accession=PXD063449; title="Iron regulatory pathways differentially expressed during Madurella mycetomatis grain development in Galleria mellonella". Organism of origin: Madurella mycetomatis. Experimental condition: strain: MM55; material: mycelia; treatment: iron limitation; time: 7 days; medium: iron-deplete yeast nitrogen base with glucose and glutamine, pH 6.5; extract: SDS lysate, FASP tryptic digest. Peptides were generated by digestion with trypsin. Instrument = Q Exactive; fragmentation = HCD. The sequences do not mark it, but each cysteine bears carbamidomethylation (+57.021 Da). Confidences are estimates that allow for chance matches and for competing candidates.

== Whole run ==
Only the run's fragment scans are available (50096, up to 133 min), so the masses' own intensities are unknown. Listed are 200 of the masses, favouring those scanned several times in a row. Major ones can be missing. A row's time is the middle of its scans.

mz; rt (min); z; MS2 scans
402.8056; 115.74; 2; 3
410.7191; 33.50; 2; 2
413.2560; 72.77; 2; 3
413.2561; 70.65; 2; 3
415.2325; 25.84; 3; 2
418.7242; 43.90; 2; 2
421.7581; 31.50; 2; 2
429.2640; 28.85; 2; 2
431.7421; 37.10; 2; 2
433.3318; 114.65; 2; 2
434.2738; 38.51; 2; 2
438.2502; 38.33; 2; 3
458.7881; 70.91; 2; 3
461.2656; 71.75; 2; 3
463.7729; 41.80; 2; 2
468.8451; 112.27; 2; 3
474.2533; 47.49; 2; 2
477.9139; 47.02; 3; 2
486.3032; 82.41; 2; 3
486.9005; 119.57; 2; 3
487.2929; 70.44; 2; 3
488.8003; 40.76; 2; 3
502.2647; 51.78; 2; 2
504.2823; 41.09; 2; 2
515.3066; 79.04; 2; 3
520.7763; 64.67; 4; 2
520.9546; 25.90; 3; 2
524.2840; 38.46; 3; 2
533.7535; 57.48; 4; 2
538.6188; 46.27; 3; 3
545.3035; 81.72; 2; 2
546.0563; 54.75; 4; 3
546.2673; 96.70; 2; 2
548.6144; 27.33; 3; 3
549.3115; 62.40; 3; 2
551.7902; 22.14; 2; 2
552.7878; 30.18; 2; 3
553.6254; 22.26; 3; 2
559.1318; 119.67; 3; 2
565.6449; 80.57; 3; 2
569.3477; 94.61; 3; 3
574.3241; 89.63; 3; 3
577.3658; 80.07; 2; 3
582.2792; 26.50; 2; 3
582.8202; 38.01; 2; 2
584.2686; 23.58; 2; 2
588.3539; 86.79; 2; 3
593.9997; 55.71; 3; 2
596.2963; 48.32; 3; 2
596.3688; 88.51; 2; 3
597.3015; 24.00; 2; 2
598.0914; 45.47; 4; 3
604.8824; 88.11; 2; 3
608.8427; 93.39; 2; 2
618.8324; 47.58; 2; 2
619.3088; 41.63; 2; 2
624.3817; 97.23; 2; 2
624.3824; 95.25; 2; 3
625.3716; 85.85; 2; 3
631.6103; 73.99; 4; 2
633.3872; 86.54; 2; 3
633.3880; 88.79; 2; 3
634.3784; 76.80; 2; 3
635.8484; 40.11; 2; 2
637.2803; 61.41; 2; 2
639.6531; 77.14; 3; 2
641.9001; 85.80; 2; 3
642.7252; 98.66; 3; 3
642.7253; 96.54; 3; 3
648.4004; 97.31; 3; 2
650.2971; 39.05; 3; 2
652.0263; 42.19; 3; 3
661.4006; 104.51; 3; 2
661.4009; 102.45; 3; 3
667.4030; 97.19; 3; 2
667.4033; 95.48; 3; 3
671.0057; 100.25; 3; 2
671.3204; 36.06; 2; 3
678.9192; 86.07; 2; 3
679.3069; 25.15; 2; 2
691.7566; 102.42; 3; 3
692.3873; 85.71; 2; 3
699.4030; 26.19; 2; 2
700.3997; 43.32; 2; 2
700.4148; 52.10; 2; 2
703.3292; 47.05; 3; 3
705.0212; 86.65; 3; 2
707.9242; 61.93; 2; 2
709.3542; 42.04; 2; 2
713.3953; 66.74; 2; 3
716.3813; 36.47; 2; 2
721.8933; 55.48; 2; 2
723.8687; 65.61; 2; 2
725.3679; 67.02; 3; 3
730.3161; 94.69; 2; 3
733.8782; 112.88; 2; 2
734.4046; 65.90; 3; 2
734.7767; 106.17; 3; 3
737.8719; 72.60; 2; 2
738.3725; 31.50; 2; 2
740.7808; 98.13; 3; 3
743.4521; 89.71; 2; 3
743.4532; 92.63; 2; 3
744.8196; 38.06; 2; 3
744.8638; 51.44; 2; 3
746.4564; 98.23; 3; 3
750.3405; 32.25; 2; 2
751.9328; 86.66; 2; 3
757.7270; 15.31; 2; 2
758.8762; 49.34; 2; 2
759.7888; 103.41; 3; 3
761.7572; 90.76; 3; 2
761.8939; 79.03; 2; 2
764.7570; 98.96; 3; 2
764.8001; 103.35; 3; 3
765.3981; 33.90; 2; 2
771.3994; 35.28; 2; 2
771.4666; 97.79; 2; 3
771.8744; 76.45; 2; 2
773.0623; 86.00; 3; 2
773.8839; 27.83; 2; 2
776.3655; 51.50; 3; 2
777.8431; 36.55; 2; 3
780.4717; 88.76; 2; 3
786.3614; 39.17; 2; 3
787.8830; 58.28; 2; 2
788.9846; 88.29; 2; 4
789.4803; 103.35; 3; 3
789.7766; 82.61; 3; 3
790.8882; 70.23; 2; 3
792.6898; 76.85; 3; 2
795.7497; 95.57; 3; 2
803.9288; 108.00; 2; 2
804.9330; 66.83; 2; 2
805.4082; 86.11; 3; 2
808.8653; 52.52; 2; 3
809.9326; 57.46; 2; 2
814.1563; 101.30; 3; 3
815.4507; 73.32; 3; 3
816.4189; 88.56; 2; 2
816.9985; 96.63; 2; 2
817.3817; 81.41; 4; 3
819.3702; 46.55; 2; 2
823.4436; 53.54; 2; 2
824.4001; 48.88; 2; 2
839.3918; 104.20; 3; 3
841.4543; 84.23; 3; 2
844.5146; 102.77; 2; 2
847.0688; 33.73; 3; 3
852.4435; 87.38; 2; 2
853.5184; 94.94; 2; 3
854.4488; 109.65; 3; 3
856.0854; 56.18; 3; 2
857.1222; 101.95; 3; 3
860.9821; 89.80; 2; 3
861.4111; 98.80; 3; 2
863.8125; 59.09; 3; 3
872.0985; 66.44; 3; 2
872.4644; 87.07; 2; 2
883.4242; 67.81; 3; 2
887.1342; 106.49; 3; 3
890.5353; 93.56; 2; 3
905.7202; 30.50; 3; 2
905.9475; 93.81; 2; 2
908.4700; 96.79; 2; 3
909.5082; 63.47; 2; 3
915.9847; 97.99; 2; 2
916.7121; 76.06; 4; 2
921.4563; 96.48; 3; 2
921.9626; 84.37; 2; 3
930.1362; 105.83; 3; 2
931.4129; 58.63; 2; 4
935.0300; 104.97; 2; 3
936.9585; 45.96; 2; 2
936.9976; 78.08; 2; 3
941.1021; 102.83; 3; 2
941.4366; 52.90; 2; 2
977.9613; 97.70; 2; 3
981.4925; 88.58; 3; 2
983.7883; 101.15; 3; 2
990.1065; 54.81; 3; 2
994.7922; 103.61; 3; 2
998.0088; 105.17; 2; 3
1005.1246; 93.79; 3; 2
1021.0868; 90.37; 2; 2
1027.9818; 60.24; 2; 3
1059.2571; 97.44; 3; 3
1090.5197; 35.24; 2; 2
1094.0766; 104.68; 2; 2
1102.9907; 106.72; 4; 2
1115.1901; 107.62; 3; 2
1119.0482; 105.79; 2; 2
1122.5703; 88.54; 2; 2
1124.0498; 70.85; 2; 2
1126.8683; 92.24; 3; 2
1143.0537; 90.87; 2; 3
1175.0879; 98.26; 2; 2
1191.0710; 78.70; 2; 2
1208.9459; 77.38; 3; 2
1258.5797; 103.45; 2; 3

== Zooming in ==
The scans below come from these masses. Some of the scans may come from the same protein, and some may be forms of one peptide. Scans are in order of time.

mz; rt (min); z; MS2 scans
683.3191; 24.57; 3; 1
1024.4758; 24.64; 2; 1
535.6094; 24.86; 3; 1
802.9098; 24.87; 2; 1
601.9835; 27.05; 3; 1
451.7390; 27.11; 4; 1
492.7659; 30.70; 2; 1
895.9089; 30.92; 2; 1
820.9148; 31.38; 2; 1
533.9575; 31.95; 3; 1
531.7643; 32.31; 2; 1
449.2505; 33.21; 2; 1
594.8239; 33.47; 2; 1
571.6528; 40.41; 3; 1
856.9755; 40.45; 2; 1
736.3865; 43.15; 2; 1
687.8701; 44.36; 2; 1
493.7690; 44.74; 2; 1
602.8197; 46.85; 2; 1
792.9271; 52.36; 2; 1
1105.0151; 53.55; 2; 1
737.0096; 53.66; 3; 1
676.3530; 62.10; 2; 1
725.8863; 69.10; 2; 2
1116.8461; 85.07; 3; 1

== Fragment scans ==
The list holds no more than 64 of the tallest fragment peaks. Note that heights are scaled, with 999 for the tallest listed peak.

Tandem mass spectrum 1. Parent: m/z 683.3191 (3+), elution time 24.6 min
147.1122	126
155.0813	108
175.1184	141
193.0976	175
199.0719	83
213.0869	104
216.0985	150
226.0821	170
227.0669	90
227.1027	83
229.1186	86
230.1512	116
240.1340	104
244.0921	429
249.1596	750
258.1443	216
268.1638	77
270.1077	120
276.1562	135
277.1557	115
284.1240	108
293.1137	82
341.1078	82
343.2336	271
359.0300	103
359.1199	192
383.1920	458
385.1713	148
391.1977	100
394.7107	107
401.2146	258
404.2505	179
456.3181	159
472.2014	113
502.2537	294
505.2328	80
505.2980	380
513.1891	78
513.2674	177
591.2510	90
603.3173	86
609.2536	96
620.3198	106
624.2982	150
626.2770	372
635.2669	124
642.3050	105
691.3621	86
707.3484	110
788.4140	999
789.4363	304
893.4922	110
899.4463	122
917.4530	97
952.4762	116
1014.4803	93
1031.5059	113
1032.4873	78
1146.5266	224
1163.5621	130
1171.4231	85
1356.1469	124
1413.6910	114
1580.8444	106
Interpreted peaks:
147.1122: y1 +K
276.1562: y2 +E
404.2505: y3 +K
505.2980: y4 +T
620.3198: y5 +D
691.3621: y6 +A
788.4140: y7 +P
394.7107: y7^2
917.4530: y8 +E
1031.5059: y9 +N
1146.5266: y10 +D
1413.6910: y13 +PGL
707.3484: y13^2
277.1557: b2 +YL
391.1977: b3 +N
635.2669: b5 +ED
258.1443: y2-H2O
899.4463: y8-H2O
1014.4803: y9-NH3
249.1596: a2
268.1638: int(PGL)
270.1077: int(DPG)
284.1240: int(PAD)
341.1078: int(NED-H2O)
359.1199: int(NED)
383.1920: int(DPGL)
385.1713: int(PADT)
472.2014: int(LNED)
513.2674: int(PADTK)
626.2770: int(PGLDNE)
642.3050: int(PADTKE)
Best match: YLNEDPGLDNEPADTKEK 99%
From: peptidylprolyl isomerase (MMYC01_201904, A0A175WBJ4)

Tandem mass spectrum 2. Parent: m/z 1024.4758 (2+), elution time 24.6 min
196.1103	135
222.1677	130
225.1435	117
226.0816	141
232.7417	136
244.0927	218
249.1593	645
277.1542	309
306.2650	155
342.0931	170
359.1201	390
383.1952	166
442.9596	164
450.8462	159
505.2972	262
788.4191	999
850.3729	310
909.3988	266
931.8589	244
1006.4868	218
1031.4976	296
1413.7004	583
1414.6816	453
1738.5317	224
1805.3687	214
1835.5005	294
Same neutral mass as scan 1, in a different charge state and at about the same time. The peaks in common include scan 1's b2, y4, y7 and y9.
Interpreted peaks:
505.2972: y4
788.4191: y7 +PAD
1031.4976: y9 +NE
277.1542: b2 +YL
249.1593: a2
226.0816: int(NE-H2O)
244.0927: int(NE)
359.1201: int(NED)
Best match: YLNEDPGLDNEPADTKEK 90%
From: peptidylprolyl isomerase (MMYC01_201904, A0A175WBJ4)

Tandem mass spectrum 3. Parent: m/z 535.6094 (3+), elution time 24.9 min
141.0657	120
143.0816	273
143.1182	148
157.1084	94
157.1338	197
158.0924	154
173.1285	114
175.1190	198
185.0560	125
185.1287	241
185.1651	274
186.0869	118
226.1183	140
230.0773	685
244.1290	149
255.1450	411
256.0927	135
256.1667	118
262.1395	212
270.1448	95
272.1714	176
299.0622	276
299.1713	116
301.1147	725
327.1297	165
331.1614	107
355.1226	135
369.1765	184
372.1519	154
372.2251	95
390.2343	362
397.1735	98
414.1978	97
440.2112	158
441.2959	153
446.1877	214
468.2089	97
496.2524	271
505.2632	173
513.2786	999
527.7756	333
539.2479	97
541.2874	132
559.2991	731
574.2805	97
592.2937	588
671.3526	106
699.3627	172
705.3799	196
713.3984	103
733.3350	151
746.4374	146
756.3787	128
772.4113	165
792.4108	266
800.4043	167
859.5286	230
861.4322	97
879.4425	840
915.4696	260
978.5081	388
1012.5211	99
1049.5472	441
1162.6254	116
Interpreted peaks:
262.1395: y2 +DK
390.2343: y3 +K
505.2632: y4 +D
592.2937: y5 +S
705.3799: y6 +I
792.4108: y7 +S
879.4425: y8 +S
978.5081: y9 +V
1049.5472: y10 +A
1162.6254: y11 +L
143.0816: b2 +AA
372.1519: b4 +DN
244.1290: y2-H2O
372.2251: y3-H2O
574.2805: y5-H2O
861.4322: y8-H2O
355.1226: b4-NH3
539.2479: b6-NH3
256.1667: int(ALA)
299.1713: int(NAL)
301.1147: int(ADN)
331.1614: int(SDK)
414.1978: int(DNAL)
446.1877: int(SDKD)
Best match: AADNALAVSSISDKDK 99%
From: peptidylprolyl isomerase (MMYC01_201904, A0A175WBJ4)
Probable co-eluting peptide: RGAIDWTPR (2+, m/z 536.29): y1 175.1190, y2 272.1714, b5 513.2786, y4 559.2991, b7 800.4043, y8 915.4696

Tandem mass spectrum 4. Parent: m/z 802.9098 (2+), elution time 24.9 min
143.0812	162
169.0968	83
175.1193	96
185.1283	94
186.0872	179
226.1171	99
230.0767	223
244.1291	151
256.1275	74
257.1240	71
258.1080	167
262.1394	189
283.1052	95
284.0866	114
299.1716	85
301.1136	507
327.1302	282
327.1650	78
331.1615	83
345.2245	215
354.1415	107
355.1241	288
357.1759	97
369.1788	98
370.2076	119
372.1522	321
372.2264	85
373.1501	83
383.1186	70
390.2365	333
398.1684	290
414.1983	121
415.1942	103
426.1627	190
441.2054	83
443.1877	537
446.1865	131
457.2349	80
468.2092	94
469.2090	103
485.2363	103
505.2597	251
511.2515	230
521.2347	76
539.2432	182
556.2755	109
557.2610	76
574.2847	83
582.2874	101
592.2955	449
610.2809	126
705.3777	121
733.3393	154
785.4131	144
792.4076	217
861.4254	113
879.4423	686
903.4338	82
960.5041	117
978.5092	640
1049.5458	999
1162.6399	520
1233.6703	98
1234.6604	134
The same neutral mass as scan 3, at another charge and at about the same time. Recurring here: that scan's y4, y5, y6, y7, y8, y9, y10 and y11.
Interpreted peaks:
262.1394: y2 +DK
390.2365: y3 +K
505.2597: y4 +D
592.2955: y5 +S
705.3777: y6 +I
792.4076: y7 +S
879.4423: y8 +S
978.5092: y9 +V
1049.5458: y10 +A
1162.6399: y11 +L
1233.6703: y12 +A
143.0812: b2 +AA
258.1080: b3 +D
372.1522: b4 +N
443.1877: b5 +A
556.2755: b6 +L
244.1291: y2-H2O
372.2264: y3-H2O
574.2847: y5-H2O
861.4254: y8-H2O
960.5041: y9-H2O
354.1415: b4-H2O
355.1241: b4-NH3
426.1627: b5-NH3
539.2432: b6-NH3
610.2809: b7-NH3
415.1942: a5
185.1283: int(AL)
186.0872: int(NA)
230.0767: int(DN)
299.1716: int(NAL)
301.1136: int(ADN)
331.1615: int(SDK)
370.2076: int(NALA)
414.1983: int(DNAL)
446.1865: int(SDKD)
Best match: AADNALAVSSISDKDK 99%
From: peptidylprolyl isomerase (MMYC01_201904, A0A175WBJ4)

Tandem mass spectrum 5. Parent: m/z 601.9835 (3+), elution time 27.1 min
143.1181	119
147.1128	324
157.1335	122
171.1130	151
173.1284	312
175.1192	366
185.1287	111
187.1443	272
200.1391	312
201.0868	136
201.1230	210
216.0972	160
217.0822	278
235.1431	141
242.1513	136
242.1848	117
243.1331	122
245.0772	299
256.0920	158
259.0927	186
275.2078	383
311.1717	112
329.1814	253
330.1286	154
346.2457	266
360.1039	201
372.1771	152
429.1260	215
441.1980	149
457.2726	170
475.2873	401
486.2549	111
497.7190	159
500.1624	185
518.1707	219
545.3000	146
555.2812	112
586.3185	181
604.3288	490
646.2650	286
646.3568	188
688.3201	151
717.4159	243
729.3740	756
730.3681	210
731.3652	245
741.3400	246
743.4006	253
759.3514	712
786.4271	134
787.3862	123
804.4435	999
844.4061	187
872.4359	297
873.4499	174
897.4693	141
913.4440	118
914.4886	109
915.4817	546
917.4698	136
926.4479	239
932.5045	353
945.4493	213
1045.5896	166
Interpreted peaks:
147.1128: y1 +K
275.2078: y2 +K
346.2457: y3 +A
475.2873: y4 +E
604.3288: y5 +E
717.4159: y6 +L
804.4435: y7 +S
932.5045: y8 +Q
1045.5896: y9 +L
242.1848: b2 +LK
486.2549: b4 +DE
688.3201: b6 +DS
759.3514: b7 +A
872.4359: b8 +L
457.2726: y4-H2O
586.3185: y5-H2O
914.4886: y8-H2O
915.4817: y8-NH3
741.3400: b7-H2O
157.1335: int(AL-CO)
173.1284: int(SL-CO)
185.1287: int(AL)
200.1391: int(AK)
201.0868: int(EA)
201.1230: int(SL)
216.0972: int(QS)
217.0822: int(DE-CO)
242.1513: int(LQ)
243.1331: int(LE)
245.0772: int(DE)
259.0927: int(EE)
311.1717: int(LQS-H2O)
329.1814: int(LQS)
330.1286: int(EEA)
360.1039: int(DED)
372.1771: int(LEE)
Best match: LKDEDSALQSLEEAKK 99%
From: peptidylprolyl isomerase (MMYC01_201904, A0A175WBJ4)

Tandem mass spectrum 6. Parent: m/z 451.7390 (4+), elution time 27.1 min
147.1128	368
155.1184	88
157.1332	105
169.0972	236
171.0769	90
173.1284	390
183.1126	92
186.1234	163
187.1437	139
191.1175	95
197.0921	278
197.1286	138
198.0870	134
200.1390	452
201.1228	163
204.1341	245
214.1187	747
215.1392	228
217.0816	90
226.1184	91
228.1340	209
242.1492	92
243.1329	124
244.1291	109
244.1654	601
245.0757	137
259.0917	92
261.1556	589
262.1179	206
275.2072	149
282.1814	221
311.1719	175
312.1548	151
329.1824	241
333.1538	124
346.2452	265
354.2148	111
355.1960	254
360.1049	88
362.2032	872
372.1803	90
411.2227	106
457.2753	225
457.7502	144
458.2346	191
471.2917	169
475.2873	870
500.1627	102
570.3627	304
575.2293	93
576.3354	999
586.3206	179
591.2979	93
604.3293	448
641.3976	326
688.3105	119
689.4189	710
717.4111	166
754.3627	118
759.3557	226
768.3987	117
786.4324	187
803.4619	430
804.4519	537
The same neutral mass as scan 5, at another charge and at about the same time. Shared peaks include scan 5's b7, y1, y2, y3, y4, y5, y6 and y7.
Interpreted peaks:
147.1128: y1 +K
275.2072: y2 +K
346.2452: y3 +A
475.2873: y4 +E
604.3293: y5 +E
717.4111: y6 +L
804.4519: y7 +S
688.3105: b6
759.3557: b7 +A
457.2753: y4-H2O
586.3206: y5-H2O
786.4324: y7-H2O
457.7502: y8-H2O^2
311.1719: int(LQS-H2O)
329.1824: int(LQS)
360.1049: int(DED)
Best match: LKDEDSALQSLEEAKK 99%
From: peptidylprolyl isomerase (MMYC01_201904, A0A175WBJ4)

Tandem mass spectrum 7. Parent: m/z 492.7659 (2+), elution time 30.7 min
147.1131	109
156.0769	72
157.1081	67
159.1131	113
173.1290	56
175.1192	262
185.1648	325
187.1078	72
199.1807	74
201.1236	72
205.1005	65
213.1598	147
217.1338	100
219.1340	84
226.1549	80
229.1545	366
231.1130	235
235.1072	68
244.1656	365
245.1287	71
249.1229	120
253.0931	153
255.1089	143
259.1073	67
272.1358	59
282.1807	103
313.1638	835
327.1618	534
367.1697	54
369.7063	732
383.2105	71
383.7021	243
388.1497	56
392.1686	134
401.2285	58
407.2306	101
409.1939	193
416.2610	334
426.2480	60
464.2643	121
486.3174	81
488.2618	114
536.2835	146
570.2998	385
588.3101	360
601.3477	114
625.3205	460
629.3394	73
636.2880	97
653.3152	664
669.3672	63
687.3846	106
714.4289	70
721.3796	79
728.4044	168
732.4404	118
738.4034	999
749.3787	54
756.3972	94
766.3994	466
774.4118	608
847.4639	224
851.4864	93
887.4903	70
Interpreted peaks:
219.1340: y2 +LS
732.4404: y6
847.4639: y7 +D
253.0931: b2 +HD
409.1939: b3 +R
653.3152: b5 +PF
327.1618: b5^2
766.3994: b6 +L
383.7021: b6^2
201.1236: y2-H2O
714.4289: y6-H2O
392.1686: b3-NH3
636.2880: b5-NH3
749.3787: b6-NH3
625.3205: a5
738.4034: a6
401.2285: int(RPF)
Best match: HDRPFLLS 98%
From: peptidylprolyl isomerase (MMYC01_201904, A0A175WBJ4)

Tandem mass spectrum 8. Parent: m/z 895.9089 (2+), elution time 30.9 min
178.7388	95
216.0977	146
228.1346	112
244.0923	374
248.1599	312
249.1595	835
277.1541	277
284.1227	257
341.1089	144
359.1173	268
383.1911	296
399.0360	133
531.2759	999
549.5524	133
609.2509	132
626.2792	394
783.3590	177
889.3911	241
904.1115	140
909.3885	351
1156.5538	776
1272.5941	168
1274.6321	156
Compared with scan 1, this peptide measures about 257.13 Da lighter. Recurring here: scan 1's b2. Moved by the same mass: that scan's y4 to 248.1599 (y2 here), y7 to 531.2759 (y5 here), y10 to 889.3911 (y8 here), y13 to 1156.5538 (y11 here).
Interpreted peaks:
248.1599: y2 +TK
531.2759: y5 +PAD
889.3911: y8 +DNE
1156.5538: y11 +PGL
277.1541: b2 +YL
249.1595: a2
216.0977: int(NE-CO)
228.1346: int(LN)
244.0923: int(NE)
284.1227: int(PAD)
341.1089: int(NED-H2O)
359.1173: int(NED)
383.1911: int(DPGL)
626.2792: int(PGLDNE)
Best match: YLNEDPGLDNEPADTK 90%
From: peptidylprolyl isomerase (MMYC01_201904, A0A175WBJ4)

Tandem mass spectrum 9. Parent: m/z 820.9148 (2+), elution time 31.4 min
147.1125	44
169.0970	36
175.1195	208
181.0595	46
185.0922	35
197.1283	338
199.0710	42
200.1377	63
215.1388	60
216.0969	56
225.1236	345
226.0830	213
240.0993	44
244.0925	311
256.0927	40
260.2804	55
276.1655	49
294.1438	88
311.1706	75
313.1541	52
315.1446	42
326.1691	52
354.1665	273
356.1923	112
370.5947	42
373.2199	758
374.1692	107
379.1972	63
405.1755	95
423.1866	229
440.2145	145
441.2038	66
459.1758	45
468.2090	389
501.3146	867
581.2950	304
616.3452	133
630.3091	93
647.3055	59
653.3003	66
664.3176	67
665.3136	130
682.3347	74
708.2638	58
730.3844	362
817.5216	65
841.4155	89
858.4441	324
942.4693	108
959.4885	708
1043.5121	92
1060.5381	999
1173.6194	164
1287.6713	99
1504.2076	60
Interpreted peaks:
175.1195: y1 +R
276.1655: y2 +T
373.2199: y3 +P
501.3146: y4 +K
616.3452: y5 +D
730.3844: y6 +N
858.4441: y7 +Q
959.4885: y8 +T
1060.5381: y9 +T
1173.6194: y10 +L
1287.6713: y11 +N
225.1236: b2 +(-17.03)-QI
354.1665: b3 +E
468.2090: b4 +N
581.2950: b5 +L
682.3347: b6 +T
356.1923: y3-NH3
841.4155: y7-NH3
942.4693: y8-NH3
1043.5121: y9-NH3
665.3136: b6-NH3
197.1283: a2
326.1691: a3
440.2145: a4
215.1388: int(LT)
216.0969: int(EN-CO)
226.0830: int(EN-H2O)
244.0925: int(EN)
Best match: (-17.03)-QIENLTTQNDKPTR 99%
From: peptidylprolyl isomerase (MMYC01_201904, A0A175WBJ4)

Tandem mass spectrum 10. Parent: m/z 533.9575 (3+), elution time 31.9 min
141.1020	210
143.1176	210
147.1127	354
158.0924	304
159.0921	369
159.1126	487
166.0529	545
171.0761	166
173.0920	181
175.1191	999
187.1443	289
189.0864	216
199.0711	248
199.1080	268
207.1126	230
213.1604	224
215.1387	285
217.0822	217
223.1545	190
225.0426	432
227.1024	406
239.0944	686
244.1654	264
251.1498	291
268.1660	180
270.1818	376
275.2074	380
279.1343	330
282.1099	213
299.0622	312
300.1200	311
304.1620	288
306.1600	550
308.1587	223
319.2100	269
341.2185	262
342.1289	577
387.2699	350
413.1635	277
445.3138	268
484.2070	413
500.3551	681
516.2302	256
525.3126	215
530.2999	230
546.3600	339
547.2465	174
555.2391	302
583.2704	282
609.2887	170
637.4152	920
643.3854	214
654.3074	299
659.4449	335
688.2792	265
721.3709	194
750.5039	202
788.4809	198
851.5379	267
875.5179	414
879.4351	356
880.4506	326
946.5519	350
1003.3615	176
Interpreted peaks:
147.1127: y1 +K
275.2074: y2 +K
445.3138: y4 +AV
546.3600: y5 +T
659.4449: y6 +L
788.4809: y7 +E
875.5179: y8 +S
946.5519: y9 +A
413.1635: b4
484.2070: b5 +A
555.2391: b6 +A
654.3074: b7 +V
141.1020: a2
Best match: APEDAAVASELTAVKK 99%
From: peptidylprolyl isomerase (MMYC01_201904, A0A175WBJ4)

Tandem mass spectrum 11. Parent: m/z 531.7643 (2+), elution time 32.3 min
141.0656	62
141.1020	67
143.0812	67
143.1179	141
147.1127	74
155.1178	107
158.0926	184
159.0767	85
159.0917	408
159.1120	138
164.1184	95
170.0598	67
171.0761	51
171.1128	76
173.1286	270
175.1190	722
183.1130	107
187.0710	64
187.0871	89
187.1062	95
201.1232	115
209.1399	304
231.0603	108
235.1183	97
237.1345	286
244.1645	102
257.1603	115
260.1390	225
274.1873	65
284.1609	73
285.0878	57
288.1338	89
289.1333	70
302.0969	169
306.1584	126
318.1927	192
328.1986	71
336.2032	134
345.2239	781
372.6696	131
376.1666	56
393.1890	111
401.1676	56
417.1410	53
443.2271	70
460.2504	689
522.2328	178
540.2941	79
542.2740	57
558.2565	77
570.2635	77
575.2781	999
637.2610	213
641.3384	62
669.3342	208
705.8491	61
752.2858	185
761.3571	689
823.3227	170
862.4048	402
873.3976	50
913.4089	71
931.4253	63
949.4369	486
Interpreted peaks:
175.1190: y1 +R
274.1873: y2 +V
345.2239: y3 +A
460.2504: y4 +D
575.2781: y5 +D
761.3571: y6 +W
862.4048: y7 +T
949.4369: y8 +S
201.1232: b2 +LS
158.0926: y1-NH3
257.1603: y2-NH3
328.1986: y3-NH3
443.2271: y4-NH3
558.2565: y5-NH3
372.6696: y6-NH3^2
931.4253: y8-H2O
183.1130: b2-H2O
284.1609: b3-H2O
173.1286: a2
143.1179: int(AV-CO)
159.0767: int(DA-CO)
171.1128: int(AV)
187.0710: int(DA)
231.0603: int(DD)
260.1390: int(TW-CO)
288.1338: int(TW)
302.0969: int(DDA)
401.1676: int(DDAV)
417.1410: int(WDD)
159.0917: W immonium
Best match: LSTWDDAVR 99%
From: peptidylprolyl isomerase (MMYC01_201904, A0A175WBJ4)
Probable co-eluting peptide: HVVFGEVADDESMR (3+, m/z 530.91): b2 237.1345, y2 306.1584, b3 336.2032, y3 393.1890, y4 522.2328, b5 540.2941, y5 637.2610, b6 669.3342, y6 752.2858, y7 823.3227

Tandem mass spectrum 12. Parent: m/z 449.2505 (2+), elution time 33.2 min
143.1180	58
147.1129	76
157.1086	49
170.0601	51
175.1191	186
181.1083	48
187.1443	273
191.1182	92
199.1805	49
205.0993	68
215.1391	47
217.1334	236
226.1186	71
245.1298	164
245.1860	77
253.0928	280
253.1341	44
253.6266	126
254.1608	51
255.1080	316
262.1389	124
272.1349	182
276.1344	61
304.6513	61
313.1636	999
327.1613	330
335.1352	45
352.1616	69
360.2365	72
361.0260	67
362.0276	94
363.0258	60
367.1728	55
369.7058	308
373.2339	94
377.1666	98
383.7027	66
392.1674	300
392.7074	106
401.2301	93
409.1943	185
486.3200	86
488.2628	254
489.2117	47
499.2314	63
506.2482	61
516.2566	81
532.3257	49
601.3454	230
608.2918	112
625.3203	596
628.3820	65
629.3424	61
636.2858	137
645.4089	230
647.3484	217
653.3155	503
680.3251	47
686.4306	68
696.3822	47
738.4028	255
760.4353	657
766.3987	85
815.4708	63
Relative to scan 7, this peptide measures about 87.03 Da lighter. Recurring here: scan 7's b2, b3, b5, b5^2, b6 and b6^2. Moved by the same mass: scan 7's y6 to 645.4089 (y5 here), y7 to 760.4353 (y6 here).
Interpreted peaks:
245.1860: y2 +LL
645.4089: y5 +RPF
760.4353: y6 +D
253.0928: b2 +HD
409.1943: b3 +R
506.2482: b4 +P
253.6266: b4^2
653.3155: b5 +F
327.1613: b5^2
766.3987: b6 +L
383.7027: b6^2
628.3820: y5-NH3
392.1674: b3-NH3
636.2858: b5-NH3
625.3203: a5
738.4028: a6
401.2301: int(RPF)
516.2566: int(DRPF)
Best match: HDRPFLL 99%
From: peptidylprolyl isomerase (MMYC01_201904, A0A175WBJ4)

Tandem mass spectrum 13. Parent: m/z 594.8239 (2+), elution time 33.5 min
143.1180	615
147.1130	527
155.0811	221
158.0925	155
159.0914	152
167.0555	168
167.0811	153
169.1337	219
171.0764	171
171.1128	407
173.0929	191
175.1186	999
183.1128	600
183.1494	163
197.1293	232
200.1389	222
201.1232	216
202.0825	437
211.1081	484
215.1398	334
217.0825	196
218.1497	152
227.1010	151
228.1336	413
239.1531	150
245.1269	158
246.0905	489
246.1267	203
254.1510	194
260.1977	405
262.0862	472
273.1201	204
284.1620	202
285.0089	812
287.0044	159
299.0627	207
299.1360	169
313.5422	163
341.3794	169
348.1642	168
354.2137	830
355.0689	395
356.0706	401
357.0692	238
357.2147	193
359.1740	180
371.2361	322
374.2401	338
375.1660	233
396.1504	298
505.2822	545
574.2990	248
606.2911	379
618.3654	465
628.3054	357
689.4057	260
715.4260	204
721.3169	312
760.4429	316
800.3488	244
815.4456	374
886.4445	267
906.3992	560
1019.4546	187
Interpreted peaks:
147.1130: y1 +K
260.1977: y2 +I
374.2401: y3 +N
505.2822: y4 +M
618.3654: y5 +L
689.4057: y6 +A
760.4429: y7 +A
228.1336: b2 +LN
357.2147: y3-NH3
211.1081: b2-NH3
200.1389: a2
273.1201: int(SNA)
359.1740: int(LMN)
Best match: LNSNAALMNIK 99%
From: peptidylprolyl isomerase (MMYC01_201904, A0A175WBJ4)

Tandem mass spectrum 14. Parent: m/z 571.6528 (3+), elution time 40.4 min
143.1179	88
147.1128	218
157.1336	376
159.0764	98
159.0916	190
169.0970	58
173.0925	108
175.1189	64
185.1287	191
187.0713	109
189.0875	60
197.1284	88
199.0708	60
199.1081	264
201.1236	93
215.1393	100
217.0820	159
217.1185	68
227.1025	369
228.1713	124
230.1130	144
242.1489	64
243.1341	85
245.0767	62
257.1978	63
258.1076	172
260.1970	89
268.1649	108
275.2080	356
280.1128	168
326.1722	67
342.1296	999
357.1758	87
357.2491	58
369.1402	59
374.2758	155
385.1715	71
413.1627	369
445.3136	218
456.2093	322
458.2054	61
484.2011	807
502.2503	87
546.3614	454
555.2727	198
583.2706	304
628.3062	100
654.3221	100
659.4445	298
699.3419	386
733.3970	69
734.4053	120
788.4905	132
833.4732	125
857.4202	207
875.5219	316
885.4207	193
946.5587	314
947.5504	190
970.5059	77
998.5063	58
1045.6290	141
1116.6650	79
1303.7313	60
Relative to scan 10, the neutral mass is about 113.09 Da heavier. Recurring here: that scan's y1, y2, y4, y5, y6, y7, y8 and y9.
Interpreted peaks:
147.1128: y1 +K
275.2080: y2 +K
374.2758: y3 +V
445.3136: y4 +A
546.3614: y5 +T
659.4445: y6 +L
788.4905: y7 +E
875.5219: y8 +S
946.5587: y9 +A
1045.6290: y10 +V
1116.6650: y11 +A
185.1287: b2 +LA
257.1978: y2-H2O
357.2491: y3-NH3
157.1336: a2
242.1489: int(AAV)
258.1076: int(DAA)
342.1296: int(PED)
357.1758: int(DAAV)
484.2011: int(PEDAA)
583.2706: int(PEDAAV)
Best match: LAPEDAAVASELTAVKK 99%
From: peptidylprolyl isomerase (MMYC01_201904, A0A175WBJ4)

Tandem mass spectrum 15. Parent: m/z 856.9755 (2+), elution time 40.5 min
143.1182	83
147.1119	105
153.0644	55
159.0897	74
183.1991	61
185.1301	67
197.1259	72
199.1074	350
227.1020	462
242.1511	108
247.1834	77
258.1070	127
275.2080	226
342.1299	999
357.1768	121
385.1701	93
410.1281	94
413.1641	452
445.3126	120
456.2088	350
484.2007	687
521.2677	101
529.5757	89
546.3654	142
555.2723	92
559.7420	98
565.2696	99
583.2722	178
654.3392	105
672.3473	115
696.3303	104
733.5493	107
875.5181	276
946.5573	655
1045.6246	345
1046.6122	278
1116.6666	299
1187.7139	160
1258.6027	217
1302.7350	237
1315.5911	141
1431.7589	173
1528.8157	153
The same neutral mass as scan 14, in a different charge state and at about the same time. Recurring here: that scan's y1, y2, y4, y5, y8, y9, y10 and y11.
Interpreted peaks:
147.1119: y1 +K
275.2080: y2 +K
445.3126: y4 +AV
546.3654: y5 +T
875.5181: y8 +SEL
946.5573: y9 +A
1045.6246: y10 +V
1116.6666: y11 +A
1187.7139: y12 +A
1302.7350: y13 +D
1431.7589: y14 +E
1528.8157: y15 +P
185.1301: b2 +LA
242.1511: int(AAV)
258.1070: int(DAA)
342.1299: int(PED)
357.1768: int(DAAV)
413.1641: int(APED)
484.2007: int(PEDAA)
583.2722: int(PEDAAV)
Best match: LAPEDAAVASELTAVKK 99%
From: peptidylprolyl isomerase (MMYC01_201904, A0A175WBJ4)

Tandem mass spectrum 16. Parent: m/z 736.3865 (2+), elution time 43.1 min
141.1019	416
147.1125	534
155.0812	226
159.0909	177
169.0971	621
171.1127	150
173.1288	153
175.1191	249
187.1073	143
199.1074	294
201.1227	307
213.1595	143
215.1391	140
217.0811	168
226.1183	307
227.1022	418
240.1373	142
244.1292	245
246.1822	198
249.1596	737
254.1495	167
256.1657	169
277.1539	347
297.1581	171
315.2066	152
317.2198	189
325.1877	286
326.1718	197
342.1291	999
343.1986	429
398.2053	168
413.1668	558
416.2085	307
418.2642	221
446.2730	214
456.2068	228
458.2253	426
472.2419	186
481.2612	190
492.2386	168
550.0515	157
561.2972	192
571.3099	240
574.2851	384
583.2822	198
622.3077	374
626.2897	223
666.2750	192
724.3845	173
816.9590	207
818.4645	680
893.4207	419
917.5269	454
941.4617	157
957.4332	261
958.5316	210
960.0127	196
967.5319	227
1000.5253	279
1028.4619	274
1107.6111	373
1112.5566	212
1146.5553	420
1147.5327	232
Compared with scan 10, the neutral mass is about 128.09 Da lighter. Shared peaks include scan 10's b4 and y1. Moved by the same mass: scan 10's y4 to 317.2198 (y3 here), y5 to 418.2642 (y4 here), y9 to 818.4645 (y8 here).
Interpreted peaks:
147.1125: y1 +K
246.1822: y2 +V
317.2198: y3 +A
418.2642: y4 +T
818.4645: y8
917.5269: y9 +V
169.0971: b2 +AP
413.1668: b4 +ED
141.1019: a2
342.1291: int(PED)
Best match: APEDAAVASELTAVK 99%
From: peptidylprolyl isomerase (MMYC01_201904, A0A175WBJ4)

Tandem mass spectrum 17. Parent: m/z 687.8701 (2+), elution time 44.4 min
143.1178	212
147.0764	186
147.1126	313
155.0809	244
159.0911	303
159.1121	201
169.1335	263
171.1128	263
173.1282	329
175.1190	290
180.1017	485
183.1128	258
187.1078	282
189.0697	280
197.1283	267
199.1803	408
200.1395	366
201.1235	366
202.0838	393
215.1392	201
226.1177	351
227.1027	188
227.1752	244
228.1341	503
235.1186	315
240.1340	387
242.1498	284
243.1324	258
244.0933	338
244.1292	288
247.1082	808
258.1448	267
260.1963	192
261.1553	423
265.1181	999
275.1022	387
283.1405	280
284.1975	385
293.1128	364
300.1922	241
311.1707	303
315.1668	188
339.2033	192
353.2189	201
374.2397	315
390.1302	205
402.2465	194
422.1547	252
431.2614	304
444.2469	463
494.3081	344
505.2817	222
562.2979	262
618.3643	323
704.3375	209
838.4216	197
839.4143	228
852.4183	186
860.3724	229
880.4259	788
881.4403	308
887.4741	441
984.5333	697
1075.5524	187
Against scan 13, the neutral mass is about 186.09 Da heavier. The peaks in common include scan 13's y1, y2, y3, y4 and y5.
Interpreted peaks:
147.1126: y1 +K
260.1963: y2 +I
374.2397: y3 +N
505.2817: y4 +M
618.3643: y5 +L
1075.5524: y10
187.1078: b2 +VS
300.1922: b3 +L
159.1121: a2
Best match: VSLNSNAALMNIK 75%
From: peptidylprolyl isomerase (MMYC01_201904, A0A175WBJ4), if the peptide is right

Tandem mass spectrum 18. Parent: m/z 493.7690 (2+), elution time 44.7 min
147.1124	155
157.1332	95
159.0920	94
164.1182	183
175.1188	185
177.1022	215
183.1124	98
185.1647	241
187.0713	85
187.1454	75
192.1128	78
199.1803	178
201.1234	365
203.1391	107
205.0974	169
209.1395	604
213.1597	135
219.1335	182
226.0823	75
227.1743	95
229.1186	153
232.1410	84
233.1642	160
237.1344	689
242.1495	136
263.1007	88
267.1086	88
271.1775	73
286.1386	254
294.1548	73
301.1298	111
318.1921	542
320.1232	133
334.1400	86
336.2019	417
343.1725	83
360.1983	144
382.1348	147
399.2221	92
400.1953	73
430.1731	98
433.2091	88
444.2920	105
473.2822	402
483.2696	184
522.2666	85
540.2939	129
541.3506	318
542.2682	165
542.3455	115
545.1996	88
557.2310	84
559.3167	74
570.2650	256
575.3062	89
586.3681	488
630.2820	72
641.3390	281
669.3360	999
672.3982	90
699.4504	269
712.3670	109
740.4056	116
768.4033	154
Interpreted peaks:
219.1335: y2 +LS
237.1344: b2 +HV
336.2019: b3 +V
483.2696: b4 +F
540.2939: b5 +G
669.3360: b6 +E
768.4033: b7 +V
201.1234: y2-H2O
318.1921: b3-H2O
209.1395: a2
641.3390: a6
740.4056: a7
286.1386: int(GEV)
334.1400: int(FGE)
399.2221: int(GEVL)
433.2091: int(VFGE)
Best match: HVVFGEVLS 98%
From: peptidylprolyl isomerase (MMYC01_201904, A0A175WBJ4)

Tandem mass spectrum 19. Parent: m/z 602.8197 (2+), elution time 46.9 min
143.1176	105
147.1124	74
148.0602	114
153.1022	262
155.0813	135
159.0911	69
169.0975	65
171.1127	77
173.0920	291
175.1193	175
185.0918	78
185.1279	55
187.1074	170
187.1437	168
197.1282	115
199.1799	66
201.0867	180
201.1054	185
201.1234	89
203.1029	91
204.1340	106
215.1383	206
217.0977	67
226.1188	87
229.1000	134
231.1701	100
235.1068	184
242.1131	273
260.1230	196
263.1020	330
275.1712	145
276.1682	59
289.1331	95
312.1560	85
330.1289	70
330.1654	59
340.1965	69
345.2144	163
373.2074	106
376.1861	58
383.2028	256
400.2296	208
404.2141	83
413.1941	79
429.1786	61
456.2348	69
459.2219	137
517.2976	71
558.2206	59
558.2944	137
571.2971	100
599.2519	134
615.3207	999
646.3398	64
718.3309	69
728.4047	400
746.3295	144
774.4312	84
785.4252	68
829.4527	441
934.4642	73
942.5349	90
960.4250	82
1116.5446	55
Interpreted peaks:
175.1193: y1 +R
400.2296: y4 +PAG
558.2944: y6 +GT
615.3207: y7 +G
728.4047: y8 +I
829.4527: y9 +T
942.5349: y10 +I
263.1020: b2 +FD
376.1861: b3 +I
383.2028: y4-NH3
459.2219: b4-H2O
235.1068: a2
226.1188: int(PAG)
312.1560: int(DIT-H2O)
330.1654: int(DIT)
Best match: FDITIGGTPAGR 99%
From: peptidylprolyl isomerase (MMYC01_201904, A0A175WBJ4)

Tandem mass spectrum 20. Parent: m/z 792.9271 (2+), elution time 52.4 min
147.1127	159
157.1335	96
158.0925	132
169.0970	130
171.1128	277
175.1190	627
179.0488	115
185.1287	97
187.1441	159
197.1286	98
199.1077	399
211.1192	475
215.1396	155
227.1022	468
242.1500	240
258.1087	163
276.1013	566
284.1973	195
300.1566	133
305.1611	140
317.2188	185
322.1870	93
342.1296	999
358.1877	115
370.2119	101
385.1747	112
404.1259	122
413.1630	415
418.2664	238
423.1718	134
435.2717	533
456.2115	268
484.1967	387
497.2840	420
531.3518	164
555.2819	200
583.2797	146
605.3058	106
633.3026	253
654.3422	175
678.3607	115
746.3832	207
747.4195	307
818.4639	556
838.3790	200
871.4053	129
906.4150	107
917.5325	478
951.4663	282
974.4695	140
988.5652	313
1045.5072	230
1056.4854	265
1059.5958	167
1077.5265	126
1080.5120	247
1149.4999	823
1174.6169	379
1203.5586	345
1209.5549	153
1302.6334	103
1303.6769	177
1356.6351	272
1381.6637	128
Relative to scan 16, this peptide measures about 113.08 Da heavier. Recurring here: that scan's y1, y3, y4, y8 and y9.
Interpreted peaks:
147.1127: y1 +K
317.2188: y3 +AV
418.2664: y4 +T
531.3518: y5 +L
747.4195: y7 +SE
818.4639: y8 +A
917.5325: y9 +V
988.5652: y10 +A
1059.5958: y11 +A
1303.6769: y13 +ED
185.1287: b2 +LA
157.1335: a2
242.1500: int(AAV)
258.1087: int(DAA)
342.1296: int(PED)
Best match: LAPEDAAVASELTAVK 99%
From: peptidylprolyl isomerase (MMYC01_201904, A0A175WBJ4)
Probable co-eluting peptide: ARFEELCQDLFR (2+, m/z 792.39): y1 175.1190, y2 322.1870, y3 435.2717, b5 633.3026, y5 678.3607, b6 746.3832, b7 906.4150, y7 951.4663, y8 1080.5120, b9 1149.4999, y9 1209.5549, y10 1356.6351

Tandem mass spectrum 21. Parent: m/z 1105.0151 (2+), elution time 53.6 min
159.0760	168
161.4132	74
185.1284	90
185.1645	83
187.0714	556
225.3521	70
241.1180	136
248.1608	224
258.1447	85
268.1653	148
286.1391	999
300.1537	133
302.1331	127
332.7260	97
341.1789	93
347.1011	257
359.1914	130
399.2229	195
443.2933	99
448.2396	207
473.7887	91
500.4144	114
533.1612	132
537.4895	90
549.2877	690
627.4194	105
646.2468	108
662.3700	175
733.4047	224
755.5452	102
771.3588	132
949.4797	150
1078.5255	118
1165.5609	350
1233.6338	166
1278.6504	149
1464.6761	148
Interpreted peaks:
248.1608: y2 +TK
448.2396: y4 +AE
549.2877: y5 +T
662.3700: y6 +I
733.4047: y7 +A
949.4797: y9 +SE
1078.5255: y10 +E
1165.5609: y11 +S
1278.6504: y12 +L
187.0714: b2 +DA
286.1391: b3 +V
399.2229: b4 +I
359.1914: y3-H2O
159.0760: a2
258.1447: a3
185.1284: int(IA)
300.1537: int(IAD)
302.1331: int(TAE)
347.1011: int(ADC)
Best match: DAVIADCGELSESEAITAETK 99%
From: peptidylprolyl isomerase (MMYC01_201904, A0A175WBJ4)

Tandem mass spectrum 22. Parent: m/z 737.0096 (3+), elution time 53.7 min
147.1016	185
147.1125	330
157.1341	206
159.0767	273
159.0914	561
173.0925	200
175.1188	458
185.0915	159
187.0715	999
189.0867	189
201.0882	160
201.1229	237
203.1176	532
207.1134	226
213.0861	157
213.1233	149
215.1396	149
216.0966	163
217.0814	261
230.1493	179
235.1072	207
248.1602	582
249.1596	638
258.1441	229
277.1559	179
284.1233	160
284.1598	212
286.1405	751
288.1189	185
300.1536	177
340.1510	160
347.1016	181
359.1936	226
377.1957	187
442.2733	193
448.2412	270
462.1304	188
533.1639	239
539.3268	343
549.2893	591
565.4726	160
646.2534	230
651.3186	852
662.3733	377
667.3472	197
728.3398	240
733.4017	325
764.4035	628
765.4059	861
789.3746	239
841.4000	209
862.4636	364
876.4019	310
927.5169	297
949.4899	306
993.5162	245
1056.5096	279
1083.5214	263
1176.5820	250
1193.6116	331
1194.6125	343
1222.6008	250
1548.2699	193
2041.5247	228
The same neutral mass as scan 21, at another charge and at about the same time. Recurring here: scan 21's b2, b3, y2, y4, y5, y6, y7 and y9.
Interpreted peaks:
147.1125: y1 +K
248.1602: y2 +T
377.1957: y3 +E
448.2412: y4 +A
549.2893: y5 +T
662.3733: y6 +I
733.4017: y7 +A
862.4636: y8 +E
949.4899: y9 +S
187.0715: b2 +DA
286.1405: b3 +V
230.1493: y2-H2O
359.1936: y3-H2O
159.0767: a2
258.1441: a3
288.1189: int(SEA)
300.1536: int(IAD)
347.1016: int(ADC)
462.1304: int(DCGE)
Best match: DAVIADCGELSESEAITAETK 99%
From: peptidylprolyl isomerase (MMYC01_201904, A0A175WBJ4)

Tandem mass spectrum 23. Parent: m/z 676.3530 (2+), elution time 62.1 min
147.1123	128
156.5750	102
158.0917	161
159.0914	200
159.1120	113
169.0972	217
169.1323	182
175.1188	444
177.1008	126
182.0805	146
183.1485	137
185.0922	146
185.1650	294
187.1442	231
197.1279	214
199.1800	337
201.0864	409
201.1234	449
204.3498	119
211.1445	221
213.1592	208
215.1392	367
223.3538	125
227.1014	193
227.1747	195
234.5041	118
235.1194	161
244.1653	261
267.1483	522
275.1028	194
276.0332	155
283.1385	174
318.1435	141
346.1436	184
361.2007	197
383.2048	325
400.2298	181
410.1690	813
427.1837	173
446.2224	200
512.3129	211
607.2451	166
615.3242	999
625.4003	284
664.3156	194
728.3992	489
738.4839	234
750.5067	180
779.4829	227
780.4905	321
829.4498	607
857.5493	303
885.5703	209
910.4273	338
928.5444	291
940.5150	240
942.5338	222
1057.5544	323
Against scan 19, the neutral mass is about 147.07 Da heavier. Recurring here: that scan's y1, y4, y7, y8, y9 and y10. Moved by the same mass: scan 19's b2 to 410.1690 (b3 here).
Interpreted peaks:
175.1188: y1 +R
400.2298: y4 +PAG
615.3242: y7 +GGT
728.3992: y8 +I
829.4498: y9 +T
942.5338: y10 +I
1057.5544: y11 +D
410.1690: b3 +FFD
158.0917: y1-NH3
383.2048: y4-NH3
267.1483: a2
Best match: FFDITIGGTPAGR 99%
From: peptidylprolyl isomerase (MMYC01_201904, A0A175WBJ4)

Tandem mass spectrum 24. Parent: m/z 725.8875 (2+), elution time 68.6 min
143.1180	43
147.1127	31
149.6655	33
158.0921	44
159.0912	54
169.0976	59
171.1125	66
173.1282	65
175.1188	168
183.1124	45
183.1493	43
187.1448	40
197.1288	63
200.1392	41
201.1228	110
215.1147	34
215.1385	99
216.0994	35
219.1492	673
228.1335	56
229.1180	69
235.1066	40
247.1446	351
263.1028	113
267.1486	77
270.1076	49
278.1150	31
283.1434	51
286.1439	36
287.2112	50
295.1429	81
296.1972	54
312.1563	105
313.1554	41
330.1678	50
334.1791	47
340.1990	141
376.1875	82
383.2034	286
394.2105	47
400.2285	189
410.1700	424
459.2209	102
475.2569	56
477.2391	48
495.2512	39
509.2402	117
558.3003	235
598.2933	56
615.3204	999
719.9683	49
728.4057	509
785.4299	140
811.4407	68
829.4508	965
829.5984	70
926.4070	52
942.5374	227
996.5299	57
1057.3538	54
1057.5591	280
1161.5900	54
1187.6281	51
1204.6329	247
Compared with scan 23, the neutral mass is about 99.07 Da heavier. Recurring here: scan 23's y1, y4, y7, y8, y9, y10 and y11. Moved by the same mass: that scan's b3 to 509.2402 (b4 here).
Interpreted peaks:
175.1188: y1 +R
400.2285: y4 +PAG
558.3003: y6 +GT
615.3204: y7 +G
728.4057: y8 +I
829.4508: y9 +T
942.5374: y10 +I
1057.5591: y11 +D
1204.6329: y12 +F
247.1446: b2 +VF
394.2105: b3 +F
509.2402: b4 +D
158.0921: y1-NH3
215.1147: y2-NH3
383.2034: y4-NH3
598.2933: y7-NH3
811.4407: y9-H2O
219.1492: a2
143.1180: int(IG-CO)
169.0976: int(PA)
171.1125: int(IG)
187.1448: int(IT-CO)
197.1288: int(IT-H2O)
201.1228: int(DI-CO)
215.1385: int(IT)
216.0994: int(GGT)
228.1335: int(IGG)
229.1180: int(DI)
235.1066: int(FD-CO)
263.1028: int(FD)
267.1486: int(FF-CO)
295.1429: int(FF)
312.1563: int(DIT-H2O)
330.1678: int(DIT)
376.1875: int(FDI)
410.1700: int(FFD)
Best match: VFFDITIGGTPAGR 99%
From: peptidylprolyl isomerase (MMYC01_201904, A0A175WBJ4)

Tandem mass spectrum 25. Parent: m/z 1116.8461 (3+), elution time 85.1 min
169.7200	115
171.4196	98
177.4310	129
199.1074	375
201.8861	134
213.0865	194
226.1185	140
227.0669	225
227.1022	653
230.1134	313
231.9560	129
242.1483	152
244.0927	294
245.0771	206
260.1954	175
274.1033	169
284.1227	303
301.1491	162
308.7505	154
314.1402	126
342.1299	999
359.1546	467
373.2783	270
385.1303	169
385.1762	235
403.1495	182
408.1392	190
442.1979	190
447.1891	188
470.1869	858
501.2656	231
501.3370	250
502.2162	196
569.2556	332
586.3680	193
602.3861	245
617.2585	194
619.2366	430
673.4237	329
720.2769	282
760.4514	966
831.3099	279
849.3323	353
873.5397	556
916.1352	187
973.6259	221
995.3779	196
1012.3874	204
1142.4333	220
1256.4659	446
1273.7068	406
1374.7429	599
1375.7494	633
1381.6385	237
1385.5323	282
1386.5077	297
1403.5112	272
Interpreted peaks:
260.1954: y2 +LK
373.2783: y3 +I
501.3370: y4 +Q
602.3861: y5 +T
673.4237: y6 +A
760.4514: y7 +S
873.5397: y8 +L
1273.7068: y12
1374.7429: y13 +T
199.1074: b2 +TP
314.1402: b3 +D
385.1762: b4 +A
720.2769: b7 +YGD
849.3323: b8 +E
1012.3874: b9 +Y
1256.4659: b11 +ED
1403.5112: b12 +F
831.3099: b8-H2O
1385.5323: b12-H2O
274.1033: int(TGD)
284.1227: int(PDA)
301.1491: int(ATQ)
342.1299: int(PED)
408.1392: int(DEY)
447.1891: int(PDAY)
470.1869: int(PEDQ)
569.2556: int(PEDQV)
619.2366: int(PDAYGD)
1375.7494: y13+i
Best match: TPDAYGDEYEDFPEDQVTGDEVLSATQILK picked at isotope +3 98%
From: peptidylprolyl isomerase (MMYC01_201904, A0A175WBJ4)

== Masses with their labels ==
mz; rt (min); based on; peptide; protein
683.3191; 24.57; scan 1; YLNEDPGLDNEPADTKEK; peptidylprolyl isomerase (A0A175WBJ4)
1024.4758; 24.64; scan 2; YLNEDPGLDNEPADTKEK; peptidylprolyl isomerase (A0A175WBJ4)
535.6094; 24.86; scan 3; AADNALAVSSISDKDK; peptidylprolyl isomerase (A0A175WBJ4)
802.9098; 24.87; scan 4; AADNALAVSSISDKDK; peptidylprolyl isomerase (A0A175WBJ4)
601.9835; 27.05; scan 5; LKDEDSALQSLEEAKK; peptidylprolyl isomerase (A0A175WBJ4)
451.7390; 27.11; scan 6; LKDEDSALQSLEEAKK; peptidylprolyl isomerase (A0A175WBJ4)
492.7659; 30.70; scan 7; HDRPFLLS; peptidylprolyl isomerase (A0A175WBJ4)
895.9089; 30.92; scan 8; YLNEDPGLDNEPADTK; peptidylprolyl isomerase (A0A175WBJ4)
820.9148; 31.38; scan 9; (-17.03)-QIENLTTQNDKPTR; peptidylprolyl isomerase (A0A175WBJ4)
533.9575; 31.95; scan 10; APEDAAVASELTAVKK; peptidylprolyl isomerase (A0A175WBJ4)
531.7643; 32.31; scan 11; LSTWDDAVR; peptidylprolyl isomerase (A0A175WBJ4)
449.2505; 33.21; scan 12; HDRPFLL; peptidylprolyl isomerase (A0A175WBJ4)
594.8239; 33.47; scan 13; LNSNAALMNIK; peptidylprolyl isomerase (A0A175WBJ4)
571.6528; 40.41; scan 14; LAPEDAAVASELTAVKK; peptidylprolyl isomerase (A0A175WBJ4)
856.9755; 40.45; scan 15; LAPEDAAVASELTAVKK; peptidylprolyl isomerase (A0A175WBJ4)
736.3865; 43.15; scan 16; APEDAAVASELTAVK; peptidylprolyl isomerase (A0A175WBJ4)
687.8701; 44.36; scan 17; VSLNSNAALMNIK (uncertain); peptidylprolyl isomerase (A0A175WBJ4), if the peptide is right
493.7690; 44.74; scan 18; HVVFGEVLS; peptidylprolyl isomerase (A0A175WBJ4)
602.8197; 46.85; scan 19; FDITIGGTPAGR; peptidylprolyl isomerase (A0A175WBJ4)
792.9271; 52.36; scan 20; LAPEDAAVASELTAVK; peptidylprolyl isomerase (A0A175WBJ4)
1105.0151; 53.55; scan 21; DAVIADCGELSESEAITAETK; peptidylprolyl isomerase (A0A175WBJ4)
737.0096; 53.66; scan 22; DAVIADCGELSESEAITAETK; peptidylprolyl isomerase (A0A175WBJ4)
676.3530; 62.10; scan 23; FFDITIGGTPAGR; peptidylprolyl isomerase (A0A175WBJ4)
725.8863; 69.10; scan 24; VFFDITIGGTPAGR; peptidylprolyl isomerase (A0A175WBJ4)
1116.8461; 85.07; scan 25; TPDAYGDEYEDFPEDQVTGDEVLSATQILK picked at isotope +3; peptidylprolyl isomerase (A0A175WBJ4)

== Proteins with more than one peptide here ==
- Scans 1, 2, 3, 4, 5, 6, 7, 8, 9, 10, 11, 12, 13, 14, 15, 16, 18, 19, 20, 21, 22, 23, 24 and 25: 19 peptides of peptidylprolyl isomerase (MMYC01_201904, A0A175WBJ4). These scans cover residues 13-26, 106-113, 140-148, 155-219, 250-267, 275-310 and 324-356 of its 374 residues. Scan 17 may belong here too.